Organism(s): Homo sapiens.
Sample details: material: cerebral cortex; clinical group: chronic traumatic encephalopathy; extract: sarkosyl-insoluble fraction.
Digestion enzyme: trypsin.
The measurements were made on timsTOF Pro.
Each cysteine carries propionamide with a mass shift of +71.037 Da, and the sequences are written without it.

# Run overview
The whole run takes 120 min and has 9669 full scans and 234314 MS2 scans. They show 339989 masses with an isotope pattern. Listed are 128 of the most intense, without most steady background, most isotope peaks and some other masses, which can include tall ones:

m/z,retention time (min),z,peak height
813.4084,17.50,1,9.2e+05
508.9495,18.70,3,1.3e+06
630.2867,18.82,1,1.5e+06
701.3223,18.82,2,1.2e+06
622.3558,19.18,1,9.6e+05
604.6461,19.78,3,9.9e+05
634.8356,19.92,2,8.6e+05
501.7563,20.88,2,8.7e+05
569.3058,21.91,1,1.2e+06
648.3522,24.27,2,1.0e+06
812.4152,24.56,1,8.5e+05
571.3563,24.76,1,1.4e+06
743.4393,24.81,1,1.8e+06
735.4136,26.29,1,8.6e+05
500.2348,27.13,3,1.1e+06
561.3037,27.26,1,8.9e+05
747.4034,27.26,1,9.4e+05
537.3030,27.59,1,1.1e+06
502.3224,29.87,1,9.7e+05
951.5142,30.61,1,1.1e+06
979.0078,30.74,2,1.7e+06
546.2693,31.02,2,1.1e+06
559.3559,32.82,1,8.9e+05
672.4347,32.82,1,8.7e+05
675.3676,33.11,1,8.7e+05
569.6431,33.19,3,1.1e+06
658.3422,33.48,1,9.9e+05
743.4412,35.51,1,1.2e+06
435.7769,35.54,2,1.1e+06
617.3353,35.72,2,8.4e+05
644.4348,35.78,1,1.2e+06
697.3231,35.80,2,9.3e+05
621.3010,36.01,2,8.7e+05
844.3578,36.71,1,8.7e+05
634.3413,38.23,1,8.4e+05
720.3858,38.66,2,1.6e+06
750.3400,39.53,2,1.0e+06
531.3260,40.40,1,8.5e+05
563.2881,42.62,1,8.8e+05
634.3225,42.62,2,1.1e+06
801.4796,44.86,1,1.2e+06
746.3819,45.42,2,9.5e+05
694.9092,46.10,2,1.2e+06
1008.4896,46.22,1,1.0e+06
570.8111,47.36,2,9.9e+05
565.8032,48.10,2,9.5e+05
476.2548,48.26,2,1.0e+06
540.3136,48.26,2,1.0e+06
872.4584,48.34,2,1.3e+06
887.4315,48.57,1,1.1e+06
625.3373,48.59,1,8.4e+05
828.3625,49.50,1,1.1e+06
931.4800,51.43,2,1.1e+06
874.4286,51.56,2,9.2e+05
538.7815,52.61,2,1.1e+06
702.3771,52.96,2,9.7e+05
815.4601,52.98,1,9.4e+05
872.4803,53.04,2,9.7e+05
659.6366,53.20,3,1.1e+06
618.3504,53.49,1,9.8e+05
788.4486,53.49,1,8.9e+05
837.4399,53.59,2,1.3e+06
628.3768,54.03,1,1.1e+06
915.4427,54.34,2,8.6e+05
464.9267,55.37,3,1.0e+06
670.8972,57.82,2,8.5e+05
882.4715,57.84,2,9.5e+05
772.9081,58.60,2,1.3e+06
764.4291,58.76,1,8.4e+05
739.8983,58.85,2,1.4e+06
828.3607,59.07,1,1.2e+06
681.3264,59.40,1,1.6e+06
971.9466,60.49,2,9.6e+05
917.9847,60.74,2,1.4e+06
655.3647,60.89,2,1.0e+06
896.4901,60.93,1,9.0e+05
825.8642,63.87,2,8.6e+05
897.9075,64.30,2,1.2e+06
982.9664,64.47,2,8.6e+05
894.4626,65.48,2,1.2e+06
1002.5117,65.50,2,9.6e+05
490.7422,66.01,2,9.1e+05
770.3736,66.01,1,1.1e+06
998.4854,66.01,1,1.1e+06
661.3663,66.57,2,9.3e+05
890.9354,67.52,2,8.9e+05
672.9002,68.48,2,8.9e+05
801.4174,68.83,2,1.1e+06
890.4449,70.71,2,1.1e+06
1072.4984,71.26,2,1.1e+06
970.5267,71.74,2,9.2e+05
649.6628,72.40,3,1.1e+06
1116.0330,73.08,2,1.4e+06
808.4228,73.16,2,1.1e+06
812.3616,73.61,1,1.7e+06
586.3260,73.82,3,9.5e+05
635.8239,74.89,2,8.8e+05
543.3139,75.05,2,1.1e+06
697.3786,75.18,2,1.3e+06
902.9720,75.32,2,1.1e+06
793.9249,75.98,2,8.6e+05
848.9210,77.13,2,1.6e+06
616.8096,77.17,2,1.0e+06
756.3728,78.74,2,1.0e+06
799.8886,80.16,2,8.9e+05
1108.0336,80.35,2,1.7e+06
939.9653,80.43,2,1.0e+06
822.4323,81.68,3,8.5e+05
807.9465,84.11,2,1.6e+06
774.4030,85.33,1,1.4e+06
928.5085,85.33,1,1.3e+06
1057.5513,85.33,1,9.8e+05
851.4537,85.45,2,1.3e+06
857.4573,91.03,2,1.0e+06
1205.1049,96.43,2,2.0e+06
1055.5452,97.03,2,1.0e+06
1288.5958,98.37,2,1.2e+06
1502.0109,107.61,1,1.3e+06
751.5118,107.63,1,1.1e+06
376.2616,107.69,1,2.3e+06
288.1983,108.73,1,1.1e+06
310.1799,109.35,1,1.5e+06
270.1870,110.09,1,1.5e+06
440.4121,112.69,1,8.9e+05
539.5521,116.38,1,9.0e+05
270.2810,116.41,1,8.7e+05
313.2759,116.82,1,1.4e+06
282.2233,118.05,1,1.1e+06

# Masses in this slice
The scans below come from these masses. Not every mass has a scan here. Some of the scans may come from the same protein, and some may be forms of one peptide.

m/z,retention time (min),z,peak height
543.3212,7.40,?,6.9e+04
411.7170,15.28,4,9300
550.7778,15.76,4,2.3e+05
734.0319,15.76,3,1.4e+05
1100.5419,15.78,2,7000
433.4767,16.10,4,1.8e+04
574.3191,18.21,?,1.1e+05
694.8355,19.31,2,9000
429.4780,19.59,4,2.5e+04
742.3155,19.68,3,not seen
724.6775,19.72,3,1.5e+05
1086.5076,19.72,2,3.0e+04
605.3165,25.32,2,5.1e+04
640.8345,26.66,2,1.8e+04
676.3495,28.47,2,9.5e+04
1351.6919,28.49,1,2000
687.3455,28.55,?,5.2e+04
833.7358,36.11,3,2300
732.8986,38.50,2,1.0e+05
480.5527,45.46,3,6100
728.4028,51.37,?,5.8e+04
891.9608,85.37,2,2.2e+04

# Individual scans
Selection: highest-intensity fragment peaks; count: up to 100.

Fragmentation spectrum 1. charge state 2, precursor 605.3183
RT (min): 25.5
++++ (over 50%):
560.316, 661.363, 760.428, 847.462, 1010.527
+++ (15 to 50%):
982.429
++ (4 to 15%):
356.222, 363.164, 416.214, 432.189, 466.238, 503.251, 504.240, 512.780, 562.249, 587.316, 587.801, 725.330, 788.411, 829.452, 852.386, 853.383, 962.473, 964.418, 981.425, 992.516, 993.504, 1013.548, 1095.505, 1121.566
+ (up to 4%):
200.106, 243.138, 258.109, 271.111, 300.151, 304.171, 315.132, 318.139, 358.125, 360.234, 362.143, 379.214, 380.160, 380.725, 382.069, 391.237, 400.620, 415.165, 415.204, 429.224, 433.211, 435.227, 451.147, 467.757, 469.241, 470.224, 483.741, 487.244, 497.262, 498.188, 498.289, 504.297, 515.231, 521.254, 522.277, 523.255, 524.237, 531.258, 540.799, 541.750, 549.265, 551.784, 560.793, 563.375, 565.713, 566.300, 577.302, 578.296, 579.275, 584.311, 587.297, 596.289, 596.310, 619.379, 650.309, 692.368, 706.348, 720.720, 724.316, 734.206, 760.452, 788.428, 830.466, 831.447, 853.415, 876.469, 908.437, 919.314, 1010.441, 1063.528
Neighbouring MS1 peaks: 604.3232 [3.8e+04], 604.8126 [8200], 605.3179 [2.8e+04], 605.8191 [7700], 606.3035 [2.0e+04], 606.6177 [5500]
Fragment matches:
560.316 y6
661.363 y7
760.428 y8
380.725 y8++
847.462 y9
1010.527 y10
200.106 b2
363.164 b3
549.265 b5
650.309 b6
829.452 y9-H2O
992.516 y10-H2O
993.504 y10-NH3
497.262 y10-NH3++
1121.566 y11-NH3
560.793 y11-H2O++
432.189 b4-H2O
531.258 b5-H2O
596.310 prec-H2O++
Plausible peptides: {"AQYSVTGSAVAR": "90%"}

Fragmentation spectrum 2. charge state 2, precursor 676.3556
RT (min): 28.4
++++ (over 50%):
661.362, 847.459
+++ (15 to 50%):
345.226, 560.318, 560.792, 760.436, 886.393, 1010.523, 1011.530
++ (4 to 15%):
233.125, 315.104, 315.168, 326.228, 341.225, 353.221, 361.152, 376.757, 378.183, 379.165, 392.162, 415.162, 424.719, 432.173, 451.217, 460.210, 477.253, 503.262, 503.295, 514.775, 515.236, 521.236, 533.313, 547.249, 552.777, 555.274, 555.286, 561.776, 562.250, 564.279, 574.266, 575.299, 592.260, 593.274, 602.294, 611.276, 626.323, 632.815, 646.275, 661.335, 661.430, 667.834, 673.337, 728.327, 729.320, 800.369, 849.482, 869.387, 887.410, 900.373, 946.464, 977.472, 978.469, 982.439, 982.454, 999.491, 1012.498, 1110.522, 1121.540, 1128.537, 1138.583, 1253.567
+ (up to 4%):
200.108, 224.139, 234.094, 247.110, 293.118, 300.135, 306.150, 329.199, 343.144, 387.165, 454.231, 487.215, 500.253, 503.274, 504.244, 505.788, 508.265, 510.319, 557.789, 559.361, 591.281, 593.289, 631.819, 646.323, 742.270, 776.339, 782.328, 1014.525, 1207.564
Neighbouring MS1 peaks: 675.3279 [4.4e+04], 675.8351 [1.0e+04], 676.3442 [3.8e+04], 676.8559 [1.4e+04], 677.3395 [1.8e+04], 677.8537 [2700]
Relative to scan 1, this peptide measures about 142.07 Da heavier. Recurring here: scan 1's y6, y7, y8, y9 and y10.
Fragment matches:
345.226 y3
503.295 y5
560.318 y6
661.362 y7
760.436 y8
847.459 y9
1010.523 y10
1138.583 y11
1121.540 y11-NH3
560.792 y11-H2O++
631.819 y13-H2O++
574.266 b6-H2O
673.337 b7-H2O
667.834 prec-NH3++
315.168 internal GSAV
451.217 internal YSVT
1011.530 y10 iso1
Plausible peptides: {"AAAQYSVTGSAVAR": "99%"}

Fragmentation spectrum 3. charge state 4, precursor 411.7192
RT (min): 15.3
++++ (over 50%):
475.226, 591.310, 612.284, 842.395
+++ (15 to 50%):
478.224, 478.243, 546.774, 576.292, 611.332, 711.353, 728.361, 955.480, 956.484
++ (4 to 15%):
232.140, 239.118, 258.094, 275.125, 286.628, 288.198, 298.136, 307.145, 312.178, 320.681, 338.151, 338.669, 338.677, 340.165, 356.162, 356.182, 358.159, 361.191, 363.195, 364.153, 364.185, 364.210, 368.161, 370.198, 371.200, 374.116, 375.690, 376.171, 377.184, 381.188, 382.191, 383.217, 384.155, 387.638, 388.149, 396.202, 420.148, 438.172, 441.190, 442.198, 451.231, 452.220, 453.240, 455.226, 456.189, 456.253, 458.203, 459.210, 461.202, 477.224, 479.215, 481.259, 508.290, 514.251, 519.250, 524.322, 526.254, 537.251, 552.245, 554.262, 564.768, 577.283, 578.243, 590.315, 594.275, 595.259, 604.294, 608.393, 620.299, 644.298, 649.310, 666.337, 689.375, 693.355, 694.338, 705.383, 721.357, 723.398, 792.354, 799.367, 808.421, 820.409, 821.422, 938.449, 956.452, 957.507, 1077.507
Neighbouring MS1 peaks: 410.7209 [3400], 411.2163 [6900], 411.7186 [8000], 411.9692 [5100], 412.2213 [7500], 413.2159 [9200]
Fragment matches:
475.226 y4
612.284 y5
711.353 y6
356.182 y6++
842.395 y7
955.480 y8
478.243 y8++
546.774 y9++
689.375 b6
458.203 y4-NH3
594.275 y5-H2O
595.259 y5-NH3
298.136 y5-NH3++
938.449 y8-NH3
340.165 internal TTH
376.171 internal THH
382.191 internal HLM
438.172 internal HGNE
477.224 internal TTHH
481.259 internal HLMV
519.250 internal HHLM
Plausible peptides: {"LVTTHHLMVHGNER": "90%"}

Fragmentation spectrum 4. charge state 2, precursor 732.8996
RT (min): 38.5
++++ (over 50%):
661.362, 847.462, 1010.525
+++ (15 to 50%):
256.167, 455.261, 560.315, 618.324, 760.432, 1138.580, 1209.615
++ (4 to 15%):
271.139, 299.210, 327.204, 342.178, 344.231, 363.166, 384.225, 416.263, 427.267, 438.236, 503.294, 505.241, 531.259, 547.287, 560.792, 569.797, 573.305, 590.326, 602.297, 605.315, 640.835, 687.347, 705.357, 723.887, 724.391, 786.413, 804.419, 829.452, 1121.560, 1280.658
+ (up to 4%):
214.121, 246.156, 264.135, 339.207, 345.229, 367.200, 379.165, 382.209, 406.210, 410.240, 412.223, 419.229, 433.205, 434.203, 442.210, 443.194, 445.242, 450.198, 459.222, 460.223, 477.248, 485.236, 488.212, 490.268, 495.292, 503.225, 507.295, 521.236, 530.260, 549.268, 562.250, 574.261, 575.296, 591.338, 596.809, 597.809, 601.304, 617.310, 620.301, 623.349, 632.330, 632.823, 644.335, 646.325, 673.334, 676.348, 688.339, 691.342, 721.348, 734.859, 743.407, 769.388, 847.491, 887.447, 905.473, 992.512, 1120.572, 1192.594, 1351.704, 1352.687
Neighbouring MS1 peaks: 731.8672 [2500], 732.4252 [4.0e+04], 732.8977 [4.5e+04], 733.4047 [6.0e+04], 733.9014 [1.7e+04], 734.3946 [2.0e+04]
Against scan 2, this peptide measures about 113.09 Da heavier. Shared peaks include scan 2's y3, y5, y6, y7, y8, y9, y10 and y11.
Fragment matches:
246.156 y2
345.229 y3
416.263 y4
503.294 y5
560.315 y6
661.362 y7
760.432 y8
847.462 y9
1010.525 y10
1138.580 y11
569.797 y11++
1209.615 y12
605.315 y12++
1280.658 y13
640.835 y13++
1351.704 y14
676.348 y14++
256.167 b3
327.204 b4
455.261 b5
618.324 b6
705.357 b7
804.419 b8
905.473 b9
1120.572 b12
644.335 y7-NH3
743.407 y8-NH3
829.452 y9-H2O
992.512 y10-H2O
1121.560 y11-NH3
560.792 y11-H2O++
1192.594 y12-NH3
438.236 b5-NH3
601.304 b6-NH3
687.347 b7-H2O
786.413 b8-H2O
299.210 a4
427.267 a5
590.326 a6
723.887 prec-H2O++
214.121 internal AAA
271.139 internal AAQ
342.178 internal AAAQ
363.166 internal AQY
434.203 internal AAQY
450.198 internal AQYS
724.391 prec-H2O++ iso1
Plausible peptides: {"IAAAQYSVTGSAVAR": "99%"}

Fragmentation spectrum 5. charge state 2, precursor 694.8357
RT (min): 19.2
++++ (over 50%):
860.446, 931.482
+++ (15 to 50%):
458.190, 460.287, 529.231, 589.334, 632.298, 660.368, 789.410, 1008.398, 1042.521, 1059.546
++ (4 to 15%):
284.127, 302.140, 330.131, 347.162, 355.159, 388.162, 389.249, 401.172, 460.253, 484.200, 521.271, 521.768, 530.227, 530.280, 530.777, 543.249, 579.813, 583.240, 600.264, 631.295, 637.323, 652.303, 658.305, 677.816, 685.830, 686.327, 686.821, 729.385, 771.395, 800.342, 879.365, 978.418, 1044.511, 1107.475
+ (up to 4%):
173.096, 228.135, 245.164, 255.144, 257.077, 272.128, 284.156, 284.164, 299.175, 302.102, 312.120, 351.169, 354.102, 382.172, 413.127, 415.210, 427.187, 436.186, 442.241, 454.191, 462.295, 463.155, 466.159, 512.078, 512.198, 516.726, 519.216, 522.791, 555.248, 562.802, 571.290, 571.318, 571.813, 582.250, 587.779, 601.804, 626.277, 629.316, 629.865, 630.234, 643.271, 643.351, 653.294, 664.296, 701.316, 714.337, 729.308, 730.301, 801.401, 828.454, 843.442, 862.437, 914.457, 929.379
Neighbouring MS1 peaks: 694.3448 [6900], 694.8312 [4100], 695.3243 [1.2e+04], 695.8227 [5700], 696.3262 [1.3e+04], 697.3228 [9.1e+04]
Fragment matches:
389.249 y3
460.287 y4
589.334 y5
660.368 y6
789.410 y7
860.446 y8
931.482 y9
1059.546 y10
530.280 y10++
579.813 y11++
637.323 y12++
330.131 b3
458.190 b4
529.231 b5
600.264 b6
729.308 b7
800.342 b8
929.379 b9
571.318 y5-H2O
643.351 y6-NH3
771.395 y7-H2O
914.457 y9-NH3
1042.521 y10-NH3
521.271 y10-H2O++
521.768 y10-NH3++
571.290 y11-NH3++
312.120 b3-H2O
512.198 b5-NH3
582.250 b6-H2O
583.240 b6-NH3
302.140 a3
701.316 a7
685.830 prec-H2O++
686.327 prec-NH3++
228.135 internal VQ
Plausible peptides: {"DDVQAAEAEANKK": "99%"}

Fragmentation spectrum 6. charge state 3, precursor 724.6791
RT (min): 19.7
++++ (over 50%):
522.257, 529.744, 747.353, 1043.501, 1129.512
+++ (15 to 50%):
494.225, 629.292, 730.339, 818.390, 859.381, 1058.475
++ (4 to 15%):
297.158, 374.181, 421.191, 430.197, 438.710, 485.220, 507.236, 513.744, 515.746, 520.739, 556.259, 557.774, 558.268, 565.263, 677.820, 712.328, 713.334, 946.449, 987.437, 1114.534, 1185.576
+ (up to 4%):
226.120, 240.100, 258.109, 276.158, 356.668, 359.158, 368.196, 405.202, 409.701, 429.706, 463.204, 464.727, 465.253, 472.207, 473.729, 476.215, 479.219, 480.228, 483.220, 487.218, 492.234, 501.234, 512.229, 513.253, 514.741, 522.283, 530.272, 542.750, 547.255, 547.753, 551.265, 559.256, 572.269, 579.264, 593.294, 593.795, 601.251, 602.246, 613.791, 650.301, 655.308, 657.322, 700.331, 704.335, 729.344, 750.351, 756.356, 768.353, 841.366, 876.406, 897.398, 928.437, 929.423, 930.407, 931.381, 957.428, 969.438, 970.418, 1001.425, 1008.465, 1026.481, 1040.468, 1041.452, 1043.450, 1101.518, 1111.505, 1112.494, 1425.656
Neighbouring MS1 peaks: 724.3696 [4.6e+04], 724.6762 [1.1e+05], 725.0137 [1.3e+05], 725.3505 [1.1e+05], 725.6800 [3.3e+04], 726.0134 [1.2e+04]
Fragment matches:
276.158 y2
405.202 y3
492.234 y4
579.264 y5
650.301 y6
747.353 y7
374.181 y7++
818.390 y8
409.701 y8++
946.449 y9
473.729 y9++
1043.501 y10
522.257 y10++
1114.534 y11
557.774 y11++
1185.576 y12
593.294 y12++
657.322 y13++
929.423 y19++
487.218 b5
629.292 b7
730.339 b8
859.381 b9
430.197 b9++
987.437 b10
494.225 b10++
1058.475 b11
529.744 b11++
1129.512 b12
565.263 b12++
613.791 b13++
677.820 b14++
1425.656 b15
713.334 b15++
729.344 y7-H2O
928.437 y9-H2O
464.727 y9-H2O++
1026.481 y10-NH3
513.253 y10-H2O++
513.744 y10-NH3++
297.158 b3-H2O
712.328 b8-H2O
356.668 b8-H2O++
841.366 b9-H2O
421.191 b9-H2O++
969.438 b10-H2O
970.418 b10-NH3
485.220 b10-H2O++
1040.468 b11-H2O
1041.452 b11-NH3
520.739 b11-H2O++
1111.505 b12-H2O
1112.494 b12-NH3
556.259 b12-H2O++
704.335 b15-H2O++
1101.518 a12
226.120 internal PQ
240.100 internal EQ-H2O
258.109 internal EQ
359.158 internal TEQ
368.196 internal QAAP
472.207 internal PASSE
601.251 internal PASSEE
593.795 y12++ iso1
Plausible peptides: {"KGEGDAATEQAAPQAPASSEEK": "99%"}

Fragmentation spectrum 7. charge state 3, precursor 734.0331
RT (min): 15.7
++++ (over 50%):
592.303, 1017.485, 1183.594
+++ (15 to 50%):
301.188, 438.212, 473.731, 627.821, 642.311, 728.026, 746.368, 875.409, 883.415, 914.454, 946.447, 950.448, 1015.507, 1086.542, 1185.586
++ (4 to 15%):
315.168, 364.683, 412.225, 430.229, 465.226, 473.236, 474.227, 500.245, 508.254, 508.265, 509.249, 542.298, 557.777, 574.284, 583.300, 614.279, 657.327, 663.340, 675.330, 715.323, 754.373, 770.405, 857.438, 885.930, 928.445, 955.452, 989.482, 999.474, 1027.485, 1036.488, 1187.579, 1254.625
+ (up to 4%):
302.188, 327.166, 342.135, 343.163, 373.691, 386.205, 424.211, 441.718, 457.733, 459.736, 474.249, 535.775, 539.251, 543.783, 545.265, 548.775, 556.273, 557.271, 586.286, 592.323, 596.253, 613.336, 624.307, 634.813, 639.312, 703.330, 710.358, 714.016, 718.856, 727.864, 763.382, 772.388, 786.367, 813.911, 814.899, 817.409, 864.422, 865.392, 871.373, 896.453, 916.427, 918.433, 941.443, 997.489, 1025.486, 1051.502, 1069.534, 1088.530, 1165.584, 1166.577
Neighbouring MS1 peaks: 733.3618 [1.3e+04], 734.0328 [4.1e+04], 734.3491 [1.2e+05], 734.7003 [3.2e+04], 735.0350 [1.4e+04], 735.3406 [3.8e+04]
Fragment matches:
301.188 y3
430.229 y4
545.265 y5
642.311 y6
770.405 y7
857.438 y8
914.454 y9
457.733 y9++
1015.507 y10
508.254 y10++
1086.542 y11
543.783 y11++
1183.594 y12
592.303 y12++
1254.625 y13
627.821 y13++
663.340 y14++
727.864 y15++
763.382 y16++
813.911 y17++
864.422 y18++
1036.488 y22++
315.168 b3
473.236 b5
574.284 b6
675.330 b7
746.368 b8
373.691 b8++
875.409 b9
438.212 b9++
946.447 b10
473.731 b10++
1017.485 b11
509.249 b11++
557.777 b12++
1185.586 b13
885.930 b19++
950.448 b20++
1027.485 b22++
412.225 y4-H2O
624.307 y6-H2O
896.453 y9-H2O
997.489 y10-H2O
1069.534 y11-NH3
1165.584 y12-H2O
1166.577 y12-NH3
583.300 y12-H2O++
718.856 y15-H2O++
754.373 y16-H2O++
556.273 b6-H2O
657.327 b7-H2O
364.683 b8-H2O++
928.445 b10-H2O
999.474 b11-H2O
500.245 b11-H2O++
548.775 b12-H2O++
634.813 b14-H2O++
941.443 b20-H2O++
728.026 prec-H2O+++
327.166 internal PATG
343.163 internal AEAA
542.298 internal PATGSK
Plausible peptides: {"KGEGTTTAEAAPATGSKPDEPGK": "99%"}

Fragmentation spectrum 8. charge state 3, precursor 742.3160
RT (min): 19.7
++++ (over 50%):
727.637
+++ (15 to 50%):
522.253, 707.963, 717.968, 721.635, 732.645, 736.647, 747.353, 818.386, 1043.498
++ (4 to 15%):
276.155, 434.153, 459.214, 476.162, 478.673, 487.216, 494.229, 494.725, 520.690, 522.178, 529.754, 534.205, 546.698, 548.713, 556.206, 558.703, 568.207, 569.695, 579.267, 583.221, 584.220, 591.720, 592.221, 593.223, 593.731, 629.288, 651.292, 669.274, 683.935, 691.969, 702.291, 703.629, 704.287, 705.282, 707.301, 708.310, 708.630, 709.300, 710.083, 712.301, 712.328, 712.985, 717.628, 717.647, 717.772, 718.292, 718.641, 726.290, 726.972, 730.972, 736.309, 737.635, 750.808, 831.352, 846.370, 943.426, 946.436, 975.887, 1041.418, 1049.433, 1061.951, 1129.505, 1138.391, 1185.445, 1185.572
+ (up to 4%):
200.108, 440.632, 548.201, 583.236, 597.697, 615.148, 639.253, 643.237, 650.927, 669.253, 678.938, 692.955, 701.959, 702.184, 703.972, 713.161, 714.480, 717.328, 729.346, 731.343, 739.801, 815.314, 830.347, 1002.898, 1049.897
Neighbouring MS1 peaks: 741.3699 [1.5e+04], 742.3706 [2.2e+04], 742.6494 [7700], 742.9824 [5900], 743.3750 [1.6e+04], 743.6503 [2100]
Fragment matches:
276.155 y2
579.267 y5
747.353 y7
818.386 y8
946.436 y9
1043.498 y10
522.253 y10++
1185.572 y12
487.216 b5
629.288 b7
556.206 b11++
591.720 b12++
739.801 b15++
729.346 y7-H2O
712.328 b8-H2O
815.314 b17-NH3++
736.309 prec-H2O+++
736.647 prec-NH3+++
592.221 b12++ iso1
Plausible peptides: {"KGEGDAATEQAAPQAPASSEEK with an iron(III) ion in place of three protons (+52.911 Da) (unlocalised)": "40%"}

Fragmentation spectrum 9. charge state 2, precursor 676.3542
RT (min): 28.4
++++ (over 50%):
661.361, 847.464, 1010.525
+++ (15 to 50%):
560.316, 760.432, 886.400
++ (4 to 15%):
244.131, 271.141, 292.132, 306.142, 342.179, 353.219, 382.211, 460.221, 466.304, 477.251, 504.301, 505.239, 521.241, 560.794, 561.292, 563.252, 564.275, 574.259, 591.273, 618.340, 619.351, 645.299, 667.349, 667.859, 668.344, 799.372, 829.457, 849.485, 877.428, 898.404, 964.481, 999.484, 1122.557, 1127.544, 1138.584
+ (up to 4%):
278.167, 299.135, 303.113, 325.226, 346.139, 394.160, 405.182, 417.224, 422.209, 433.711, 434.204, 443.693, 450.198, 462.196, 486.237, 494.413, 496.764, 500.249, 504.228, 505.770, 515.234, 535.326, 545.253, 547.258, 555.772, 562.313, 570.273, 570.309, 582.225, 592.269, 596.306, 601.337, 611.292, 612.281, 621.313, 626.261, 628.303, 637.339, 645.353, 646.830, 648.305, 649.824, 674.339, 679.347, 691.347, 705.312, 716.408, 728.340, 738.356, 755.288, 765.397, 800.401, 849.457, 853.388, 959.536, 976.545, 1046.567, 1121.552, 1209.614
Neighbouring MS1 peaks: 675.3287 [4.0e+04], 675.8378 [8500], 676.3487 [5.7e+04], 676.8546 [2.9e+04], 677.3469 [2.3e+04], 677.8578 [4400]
Same precursor as scan 2 and at about the same time. Recurring here: that scan's y6, y7, y8, y9, y10 and y11.
Fragment matches:
560.316 y6
661.361 y7
760.432 y8
847.464 y9
1010.525 y10
505.770 y10++
1138.584 y11
1209.614 y12
342.179 b4
505.239 b5
592.269 b6
691.347 b7
829.457 y9-H2O
496.764 y10-H2O++
1121.552 y11-NH3
560.794 y11-H2O++
561.292 y11-NH3++
596.306 y12-H2O++
574.259 b6-H2O
564.275 a6
667.349 prec-H2O++
271.141 internal AAQ
434.204 internal AAQY
450.198 internal AQYS
Plausible peptides: {"AAAQYSVTGSAVAR": "99%"}

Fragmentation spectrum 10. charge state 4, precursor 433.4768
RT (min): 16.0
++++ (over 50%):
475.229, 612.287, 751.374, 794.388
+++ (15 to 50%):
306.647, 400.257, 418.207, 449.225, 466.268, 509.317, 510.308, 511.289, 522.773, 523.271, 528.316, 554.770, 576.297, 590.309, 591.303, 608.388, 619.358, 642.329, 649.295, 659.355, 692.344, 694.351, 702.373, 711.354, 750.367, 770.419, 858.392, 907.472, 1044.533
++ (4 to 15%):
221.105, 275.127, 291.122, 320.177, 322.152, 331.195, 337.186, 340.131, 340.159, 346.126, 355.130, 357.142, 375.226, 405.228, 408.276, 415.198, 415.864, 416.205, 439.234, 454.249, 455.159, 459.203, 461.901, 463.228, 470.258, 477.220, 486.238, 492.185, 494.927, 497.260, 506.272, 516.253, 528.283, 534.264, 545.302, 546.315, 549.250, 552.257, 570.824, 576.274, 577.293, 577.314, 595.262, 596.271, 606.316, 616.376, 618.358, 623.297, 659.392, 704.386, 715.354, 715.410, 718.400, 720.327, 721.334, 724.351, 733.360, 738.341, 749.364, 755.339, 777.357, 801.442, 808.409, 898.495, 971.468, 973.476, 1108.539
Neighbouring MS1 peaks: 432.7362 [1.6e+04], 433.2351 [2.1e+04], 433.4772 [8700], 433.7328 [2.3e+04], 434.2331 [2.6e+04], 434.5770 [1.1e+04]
Relative to scan 3, the neutral mass is about 87.03 Da heavier. Recurring here: scan 3's y4, y5 and y6.
Fragment matches:
418.207 y3
475.229 y4
612.287 y5
306.647 y5++
711.354 y6
858.392 y7
971.468 y8
486.238 y8++
1108.539 y9
554.770 y9++
623.297 y10++
415.864 y10+++
724.351 y12++
516.253 y13+++
595.262 y5-NH3
794.388 y7-CH4SO
907.472 y8-CH4SO
1044.533 y9-CH4SO
522.773 y9-CH4SO++
591.303 y10-CH4SO++
692.344 y12-CH4SO++
715.354 y12-H2O++
322.152 internal TTH-H2O
340.159 internal TTH
439.234 internal VTTH
477.220 internal TTHH
523.271 y9-CH4SO++ iso1
Plausible peptides: {"ALVTTHHLM(+15.99)VHGNER": "99%"}

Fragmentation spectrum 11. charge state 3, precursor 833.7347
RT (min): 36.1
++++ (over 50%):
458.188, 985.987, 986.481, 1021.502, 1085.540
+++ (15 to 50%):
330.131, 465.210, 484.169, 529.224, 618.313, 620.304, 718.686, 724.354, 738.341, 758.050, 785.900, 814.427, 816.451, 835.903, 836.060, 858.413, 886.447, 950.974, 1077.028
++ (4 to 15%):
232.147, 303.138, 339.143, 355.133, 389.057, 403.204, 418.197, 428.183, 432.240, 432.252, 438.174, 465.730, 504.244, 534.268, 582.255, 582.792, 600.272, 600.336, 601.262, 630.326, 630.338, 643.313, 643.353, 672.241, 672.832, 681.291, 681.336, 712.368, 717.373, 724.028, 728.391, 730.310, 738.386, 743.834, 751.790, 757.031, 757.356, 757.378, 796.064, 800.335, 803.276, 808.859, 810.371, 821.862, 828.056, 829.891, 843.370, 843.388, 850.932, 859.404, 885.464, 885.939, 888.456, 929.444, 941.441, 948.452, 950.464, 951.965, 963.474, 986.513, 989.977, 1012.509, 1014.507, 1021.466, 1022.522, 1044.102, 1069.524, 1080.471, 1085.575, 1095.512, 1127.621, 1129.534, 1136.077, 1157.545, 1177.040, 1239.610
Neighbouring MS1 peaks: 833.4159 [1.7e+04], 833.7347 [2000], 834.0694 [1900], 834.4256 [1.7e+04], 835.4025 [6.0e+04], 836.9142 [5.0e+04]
Relative to scan 5, the neutral mass is about 1110.53 Da heavier. Recurring here: that scan's b3, b4, b5, b6 and b8. Shifted by that mass, divided by the ion's charge: that scan's y10++ to 1085.540 (y21++ here).
Fragment matches:
432.240 y4
618.313 y6
717.373 y7
814.427 y8
885.464 y9
1014.507 y10
1129.534 y11
785.900 y15++
885.939 y17++
950.464 y18++
985.987 y19++
1021.502 y20++
1085.540 y21++
724.028 y21+++
330.131 b3
458.188 b4
529.224 b5
600.272 b6
800.335 b8
843.388 b16++
941.441 b18++
1177.040 b23++
1239.610 y12-H2O
620.304 y12-H2O++
1012.509 y20-H2O++
1077.028 y21-NH3++
582.255 b6-H2O
828.056 prec-NH3+++
886.447 y17++ iso1
950.974 y18++ iso1
986.481 y19++ iso1
Plausible peptides: {"DDVQAAEAEANKKDEAPVADGVEK": "99%"}

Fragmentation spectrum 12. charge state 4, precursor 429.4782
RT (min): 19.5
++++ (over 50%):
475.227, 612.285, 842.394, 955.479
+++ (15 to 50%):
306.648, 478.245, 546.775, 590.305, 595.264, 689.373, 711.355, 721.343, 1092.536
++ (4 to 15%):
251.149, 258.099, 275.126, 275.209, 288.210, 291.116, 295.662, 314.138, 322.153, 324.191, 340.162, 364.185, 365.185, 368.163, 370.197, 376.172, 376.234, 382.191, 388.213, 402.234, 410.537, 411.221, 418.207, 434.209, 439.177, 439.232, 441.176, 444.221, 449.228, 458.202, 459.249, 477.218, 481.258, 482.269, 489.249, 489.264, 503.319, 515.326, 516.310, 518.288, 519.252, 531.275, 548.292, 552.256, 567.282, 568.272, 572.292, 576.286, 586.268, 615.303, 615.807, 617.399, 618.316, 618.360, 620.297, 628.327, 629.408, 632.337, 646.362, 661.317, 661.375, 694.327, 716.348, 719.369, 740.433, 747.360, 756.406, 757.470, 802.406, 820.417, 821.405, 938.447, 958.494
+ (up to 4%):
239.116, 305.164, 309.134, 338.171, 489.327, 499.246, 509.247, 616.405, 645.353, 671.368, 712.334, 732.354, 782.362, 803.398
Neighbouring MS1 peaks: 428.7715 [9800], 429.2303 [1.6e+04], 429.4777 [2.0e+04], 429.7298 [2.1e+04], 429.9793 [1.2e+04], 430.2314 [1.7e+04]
Relative to scan 10, the neutral mass is about 15.99 Da lighter. The peaks in common include that scan's y3, y4, y5, y5++ and y6. Moved by the same mass, divided by the ion's charge: scan 10's y7 to 842.394, y8 to 955.479, y8++ to 478.245, y9 to 1092.536, y9++ to 546.775.
Fragment matches:
418.207 y3
475.227 y4
612.285 y5
306.648 y5++
711.355 y6
842.394 y7
955.479 y8
478.245 y8++
1092.536 y9
546.775 y9++
615.303 y10++
410.537 y10+++
444.221 y11+++
716.348 y12++
458.202 y4-NH3
595.264 y5-NH3
694.327 y6-NH3
938.447 y8-NH3
239.116 internal TH
251.149 internal HL
275.126 internal HH
309.134 internal HGN
322.153 internal TTH-H2O
340.162 internal TTH
376.172 internal THH
382.191 internal HLM
388.213 internal HHL
439.232 internal VTTH
477.218 internal TTHH
481.258 internal HLMV
519.252 internal HHLM
615.807 y10++ iso1
Plausible peptides: {"ALVTTHHLMVHGNER": "99%"}

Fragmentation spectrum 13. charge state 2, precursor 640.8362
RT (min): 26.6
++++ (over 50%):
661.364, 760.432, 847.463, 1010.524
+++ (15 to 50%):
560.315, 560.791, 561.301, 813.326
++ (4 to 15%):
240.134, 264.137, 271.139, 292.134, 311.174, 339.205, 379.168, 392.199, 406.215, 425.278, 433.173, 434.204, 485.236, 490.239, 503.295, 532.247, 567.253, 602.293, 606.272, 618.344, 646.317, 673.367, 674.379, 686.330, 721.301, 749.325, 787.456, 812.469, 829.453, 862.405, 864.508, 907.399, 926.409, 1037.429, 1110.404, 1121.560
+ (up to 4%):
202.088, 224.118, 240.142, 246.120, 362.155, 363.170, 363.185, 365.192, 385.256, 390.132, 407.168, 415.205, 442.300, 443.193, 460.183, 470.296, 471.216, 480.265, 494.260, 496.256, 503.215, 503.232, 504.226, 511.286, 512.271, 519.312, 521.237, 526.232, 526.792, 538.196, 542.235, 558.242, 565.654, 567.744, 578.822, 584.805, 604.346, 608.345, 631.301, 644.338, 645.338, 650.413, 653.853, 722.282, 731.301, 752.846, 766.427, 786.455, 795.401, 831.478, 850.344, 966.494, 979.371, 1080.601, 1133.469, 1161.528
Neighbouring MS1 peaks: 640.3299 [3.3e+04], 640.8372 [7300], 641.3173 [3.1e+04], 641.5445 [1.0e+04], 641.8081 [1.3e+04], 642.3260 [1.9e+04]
Compared with scan 1, the neutral mass is about 71.04 Da heavier. The peaks in common include scan 1's y6, y7, y8, y9 and y10. Moved by the same mass: that scan's b2 to 271.139 (b3 here), b3 to 434.204 (b4 here).
Fragment matches:
503.295 y5
560.315 y6
661.364 y7
760.432 y8
847.463 y9
1010.524 y10
271.139 b3
434.204 b4
521.237 b5
644.338 y7-NH3
829.453 y9-H2O
1121.560 y11-NH3
560.791 y11-H2O++
503.232 b5-H2O
602.293 b6-H2O
363.170 internal AQY
Plausible peptides: {"AAQYSVTGSAVAR": "99%"}

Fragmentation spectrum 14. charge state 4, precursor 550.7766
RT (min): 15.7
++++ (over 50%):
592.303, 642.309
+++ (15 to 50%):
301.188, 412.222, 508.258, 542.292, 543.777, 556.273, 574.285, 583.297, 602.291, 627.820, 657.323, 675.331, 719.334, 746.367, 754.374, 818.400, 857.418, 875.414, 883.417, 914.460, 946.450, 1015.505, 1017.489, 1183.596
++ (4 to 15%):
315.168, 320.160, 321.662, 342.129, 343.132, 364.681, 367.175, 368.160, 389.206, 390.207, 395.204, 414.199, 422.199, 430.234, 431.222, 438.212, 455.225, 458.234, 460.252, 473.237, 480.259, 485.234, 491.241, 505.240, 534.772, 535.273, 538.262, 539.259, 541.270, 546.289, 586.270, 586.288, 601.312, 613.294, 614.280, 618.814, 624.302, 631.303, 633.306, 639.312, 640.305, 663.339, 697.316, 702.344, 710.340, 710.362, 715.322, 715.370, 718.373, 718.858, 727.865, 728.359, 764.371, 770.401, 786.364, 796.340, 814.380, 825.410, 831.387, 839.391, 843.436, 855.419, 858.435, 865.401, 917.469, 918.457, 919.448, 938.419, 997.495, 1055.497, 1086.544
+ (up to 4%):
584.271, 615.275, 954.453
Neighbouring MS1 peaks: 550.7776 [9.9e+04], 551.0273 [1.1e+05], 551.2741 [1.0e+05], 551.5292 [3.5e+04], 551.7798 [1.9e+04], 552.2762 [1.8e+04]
Same neutral mass as scan 7, in a different charge state and at about the same time. Recurring here: scan 7's y10++, y11, y11++, y12, y12++, y13++, y14++ and y15++.
Fragment matches:
301.188 y3
430.234 y4
642.309 y6
321.662 y6++
770.401 y7
914.460 y9
1015.505 y10
508.258 y10++
1086.544 y11
543.777 y11++
1183.596 y12
592.303 y12++
395.204 y12+++
627.820 y13++
663.339 y14++
727.865 y15++
315.168 b3
473.237 b5
574.285 b6
675.331 b7
746.367 b8
875.414 b9
438.212 b9++
946.450 b10
1017.489 b11
412.222 y4-H2O
624.302 y6-H2O
997.495 y10-H2O
534.772 y11-H2O++
583.297 y12-H2O++
618.814 y13-H2O++
718.858 y15-H2O++
754.374 y16-H2O++
855.419 y18-H2O++
455.225 b5-H2O
556.273 b6-H2O
657.323 b7-H2O
728.359 b8-H2O
364.681 b8-H2O++
546.289 a6
718.373 a8
918.457 a10
342.129 internal PDE
414.199 internal PATGS
542.292 internal PATGSK
535.273 y11-H2O++ iso1
Plausible peptides: {"KGEGTTTAEAAPATGSKPDEPGK": "99%"}
Likely interfering peptide: QQQLPDGTGR [z=2] - y4 390.207, y5 505.240, y6 602.291, y7 715.370, y8 843.436

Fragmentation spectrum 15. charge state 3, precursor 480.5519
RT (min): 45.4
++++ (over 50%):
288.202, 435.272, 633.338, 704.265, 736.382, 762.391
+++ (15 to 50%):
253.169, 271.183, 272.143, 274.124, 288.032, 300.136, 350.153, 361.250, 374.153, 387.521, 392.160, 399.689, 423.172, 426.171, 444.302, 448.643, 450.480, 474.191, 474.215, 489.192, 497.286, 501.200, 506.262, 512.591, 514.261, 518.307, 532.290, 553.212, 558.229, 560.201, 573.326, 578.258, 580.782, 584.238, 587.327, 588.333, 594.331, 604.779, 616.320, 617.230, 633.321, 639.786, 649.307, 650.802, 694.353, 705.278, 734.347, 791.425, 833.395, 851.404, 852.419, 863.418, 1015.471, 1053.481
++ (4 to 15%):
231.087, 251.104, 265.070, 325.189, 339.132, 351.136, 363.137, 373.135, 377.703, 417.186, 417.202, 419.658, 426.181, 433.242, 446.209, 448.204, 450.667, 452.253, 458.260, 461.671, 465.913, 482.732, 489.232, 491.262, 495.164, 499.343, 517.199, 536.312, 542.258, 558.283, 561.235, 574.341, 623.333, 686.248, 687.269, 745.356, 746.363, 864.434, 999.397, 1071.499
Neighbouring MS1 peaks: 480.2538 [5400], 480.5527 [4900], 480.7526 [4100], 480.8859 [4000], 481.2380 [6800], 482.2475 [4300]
Fragment matches:
288.202 y2
435.272 y3
518.307 y4
736.382 y6
851.404 y7
1071.499 y9
604.779 y10++
426.171 b5
704.265 b7
461.671 b9++
587.327 y5-H2O
833.395 y7-H2O
417.202 y7-H2O++
1053.481 y9-H2O
639.786 y11-NH3++
351.136 b4-H2O
686.248 b7-H2O
Plausible peptides: {"SGSHGYDMST(-18.01)FIR": "70%", "SGSHGYDMS(-18.01)TFIR": "15%"}
These differ only in where the modification sits.

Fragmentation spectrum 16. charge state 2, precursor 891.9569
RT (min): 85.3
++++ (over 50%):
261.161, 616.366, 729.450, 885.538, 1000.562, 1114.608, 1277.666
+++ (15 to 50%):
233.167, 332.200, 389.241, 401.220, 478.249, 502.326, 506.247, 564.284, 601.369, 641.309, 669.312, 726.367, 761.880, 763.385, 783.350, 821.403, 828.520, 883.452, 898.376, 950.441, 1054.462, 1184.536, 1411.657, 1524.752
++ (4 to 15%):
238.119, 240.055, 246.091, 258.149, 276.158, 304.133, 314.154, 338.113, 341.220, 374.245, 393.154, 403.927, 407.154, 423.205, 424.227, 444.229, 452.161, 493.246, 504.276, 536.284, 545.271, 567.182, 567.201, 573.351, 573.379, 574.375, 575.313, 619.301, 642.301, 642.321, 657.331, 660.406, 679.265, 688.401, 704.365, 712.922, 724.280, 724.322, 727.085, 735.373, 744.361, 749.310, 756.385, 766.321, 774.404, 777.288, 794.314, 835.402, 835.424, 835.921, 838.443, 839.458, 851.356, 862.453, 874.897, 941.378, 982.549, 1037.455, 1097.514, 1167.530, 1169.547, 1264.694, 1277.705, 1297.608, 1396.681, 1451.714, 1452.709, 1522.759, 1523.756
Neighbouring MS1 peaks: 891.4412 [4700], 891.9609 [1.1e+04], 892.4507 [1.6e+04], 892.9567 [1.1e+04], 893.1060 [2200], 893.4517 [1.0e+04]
Fragment matches:
276.158 y2
389.241 y3
502.326 y4
616.366 y5
729.450 y6
828.520 y7
885.538 y8
1000.562 y9
1114.608 y10
1277.666 y11
1451.714 y12
726.367 y12++
1522.759 y13
761.880 y13++
835.424 y14++
261.161 b2
332.200 b3
506.247 b4
669.312 b5
783.350 b6
898.376 b7
1054.462 b9
1167.530 b10
258.149 y2-H2O
982.549 y9-H2O
766.321 b6-NH3
1037.455 b9-NH3
233.167 a2
478.249 a4
641.309 a5
883.452 prec-NH3++
246.091 internal AC
341.220 internal INL
452.161 internal CYN
835.921 y14++ iso1
1452.709 y12 iso1
1523.756 y13 iso1
1524.752 y13 iso2
Plausible peptides: {"LFACYNDGVINLLEK": "99%"}

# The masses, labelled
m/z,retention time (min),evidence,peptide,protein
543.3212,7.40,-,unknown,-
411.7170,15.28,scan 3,LVTTHHLMVHGNER,SNAP91
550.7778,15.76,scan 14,KGEGTTTAEAAPATGSKPDEPGK,GAP43
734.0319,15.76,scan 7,KGEGTTTAEAAPATGSKPDEPGK,GAP43
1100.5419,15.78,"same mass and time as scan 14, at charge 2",KGEGTTTAEAAPATGSKPDEPGK,GAP43
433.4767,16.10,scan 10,ALVTTHHLM(+15.99)VHGNER,SNAP91
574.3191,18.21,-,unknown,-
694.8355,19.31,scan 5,DDVQAAEAEANKK,GAP43
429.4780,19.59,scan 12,ALVTTHHLMVHGNER,SNAP91
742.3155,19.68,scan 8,KGEGDAATEQAAPQAPASSEEK with an iron(III) ion in place of three protons (+52.911 Da); the site is not settled (only a guess),"GAP43, if the peptide is right"
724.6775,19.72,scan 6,KGEGDAATEQAAPQAPASSEEK,GAP43
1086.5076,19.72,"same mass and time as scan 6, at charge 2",KGEGDAATEQAAPQAPASSEEK,GAP43
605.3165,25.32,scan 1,AQYSVTGSAVAR,SNAP91
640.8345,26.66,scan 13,AAQYSVTGSAVAR,SNAP91
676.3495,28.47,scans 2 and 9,AAAQYSVTGSAVAR,SNAP91
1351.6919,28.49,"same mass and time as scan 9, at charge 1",AAAQYSVTGSAVAR,SNAP91
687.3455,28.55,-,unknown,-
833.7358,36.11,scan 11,DDVQAAEAEANKKDEAPVADGVEK,GAP43
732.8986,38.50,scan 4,IAAAQYSVTGSAVAR,SNAP91
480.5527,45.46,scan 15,SGSHGYDMST(-18.01)FIR (site uncertain),SNAP91
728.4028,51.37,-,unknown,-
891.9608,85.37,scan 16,LFACYNDGVINLLEK,SNAP91

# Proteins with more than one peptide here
- Scans 1, 2, 3, 4, 9, 10, 12, 13, 15 and 16: 8 peptides of Clathrin coat assembly protein AP180 (SNAP91, O60641). These scans cover residues 10-24, 78-92, 113-125 and 207-221 of its 907 residues.
- Scans 5, 6, 7, 11 and 14: 4 peptides of Neuromodulin (GAP43, P17677). These scans cover residues 57-103 and 113-134 of its 238 residues. Scan 8 may belong here too.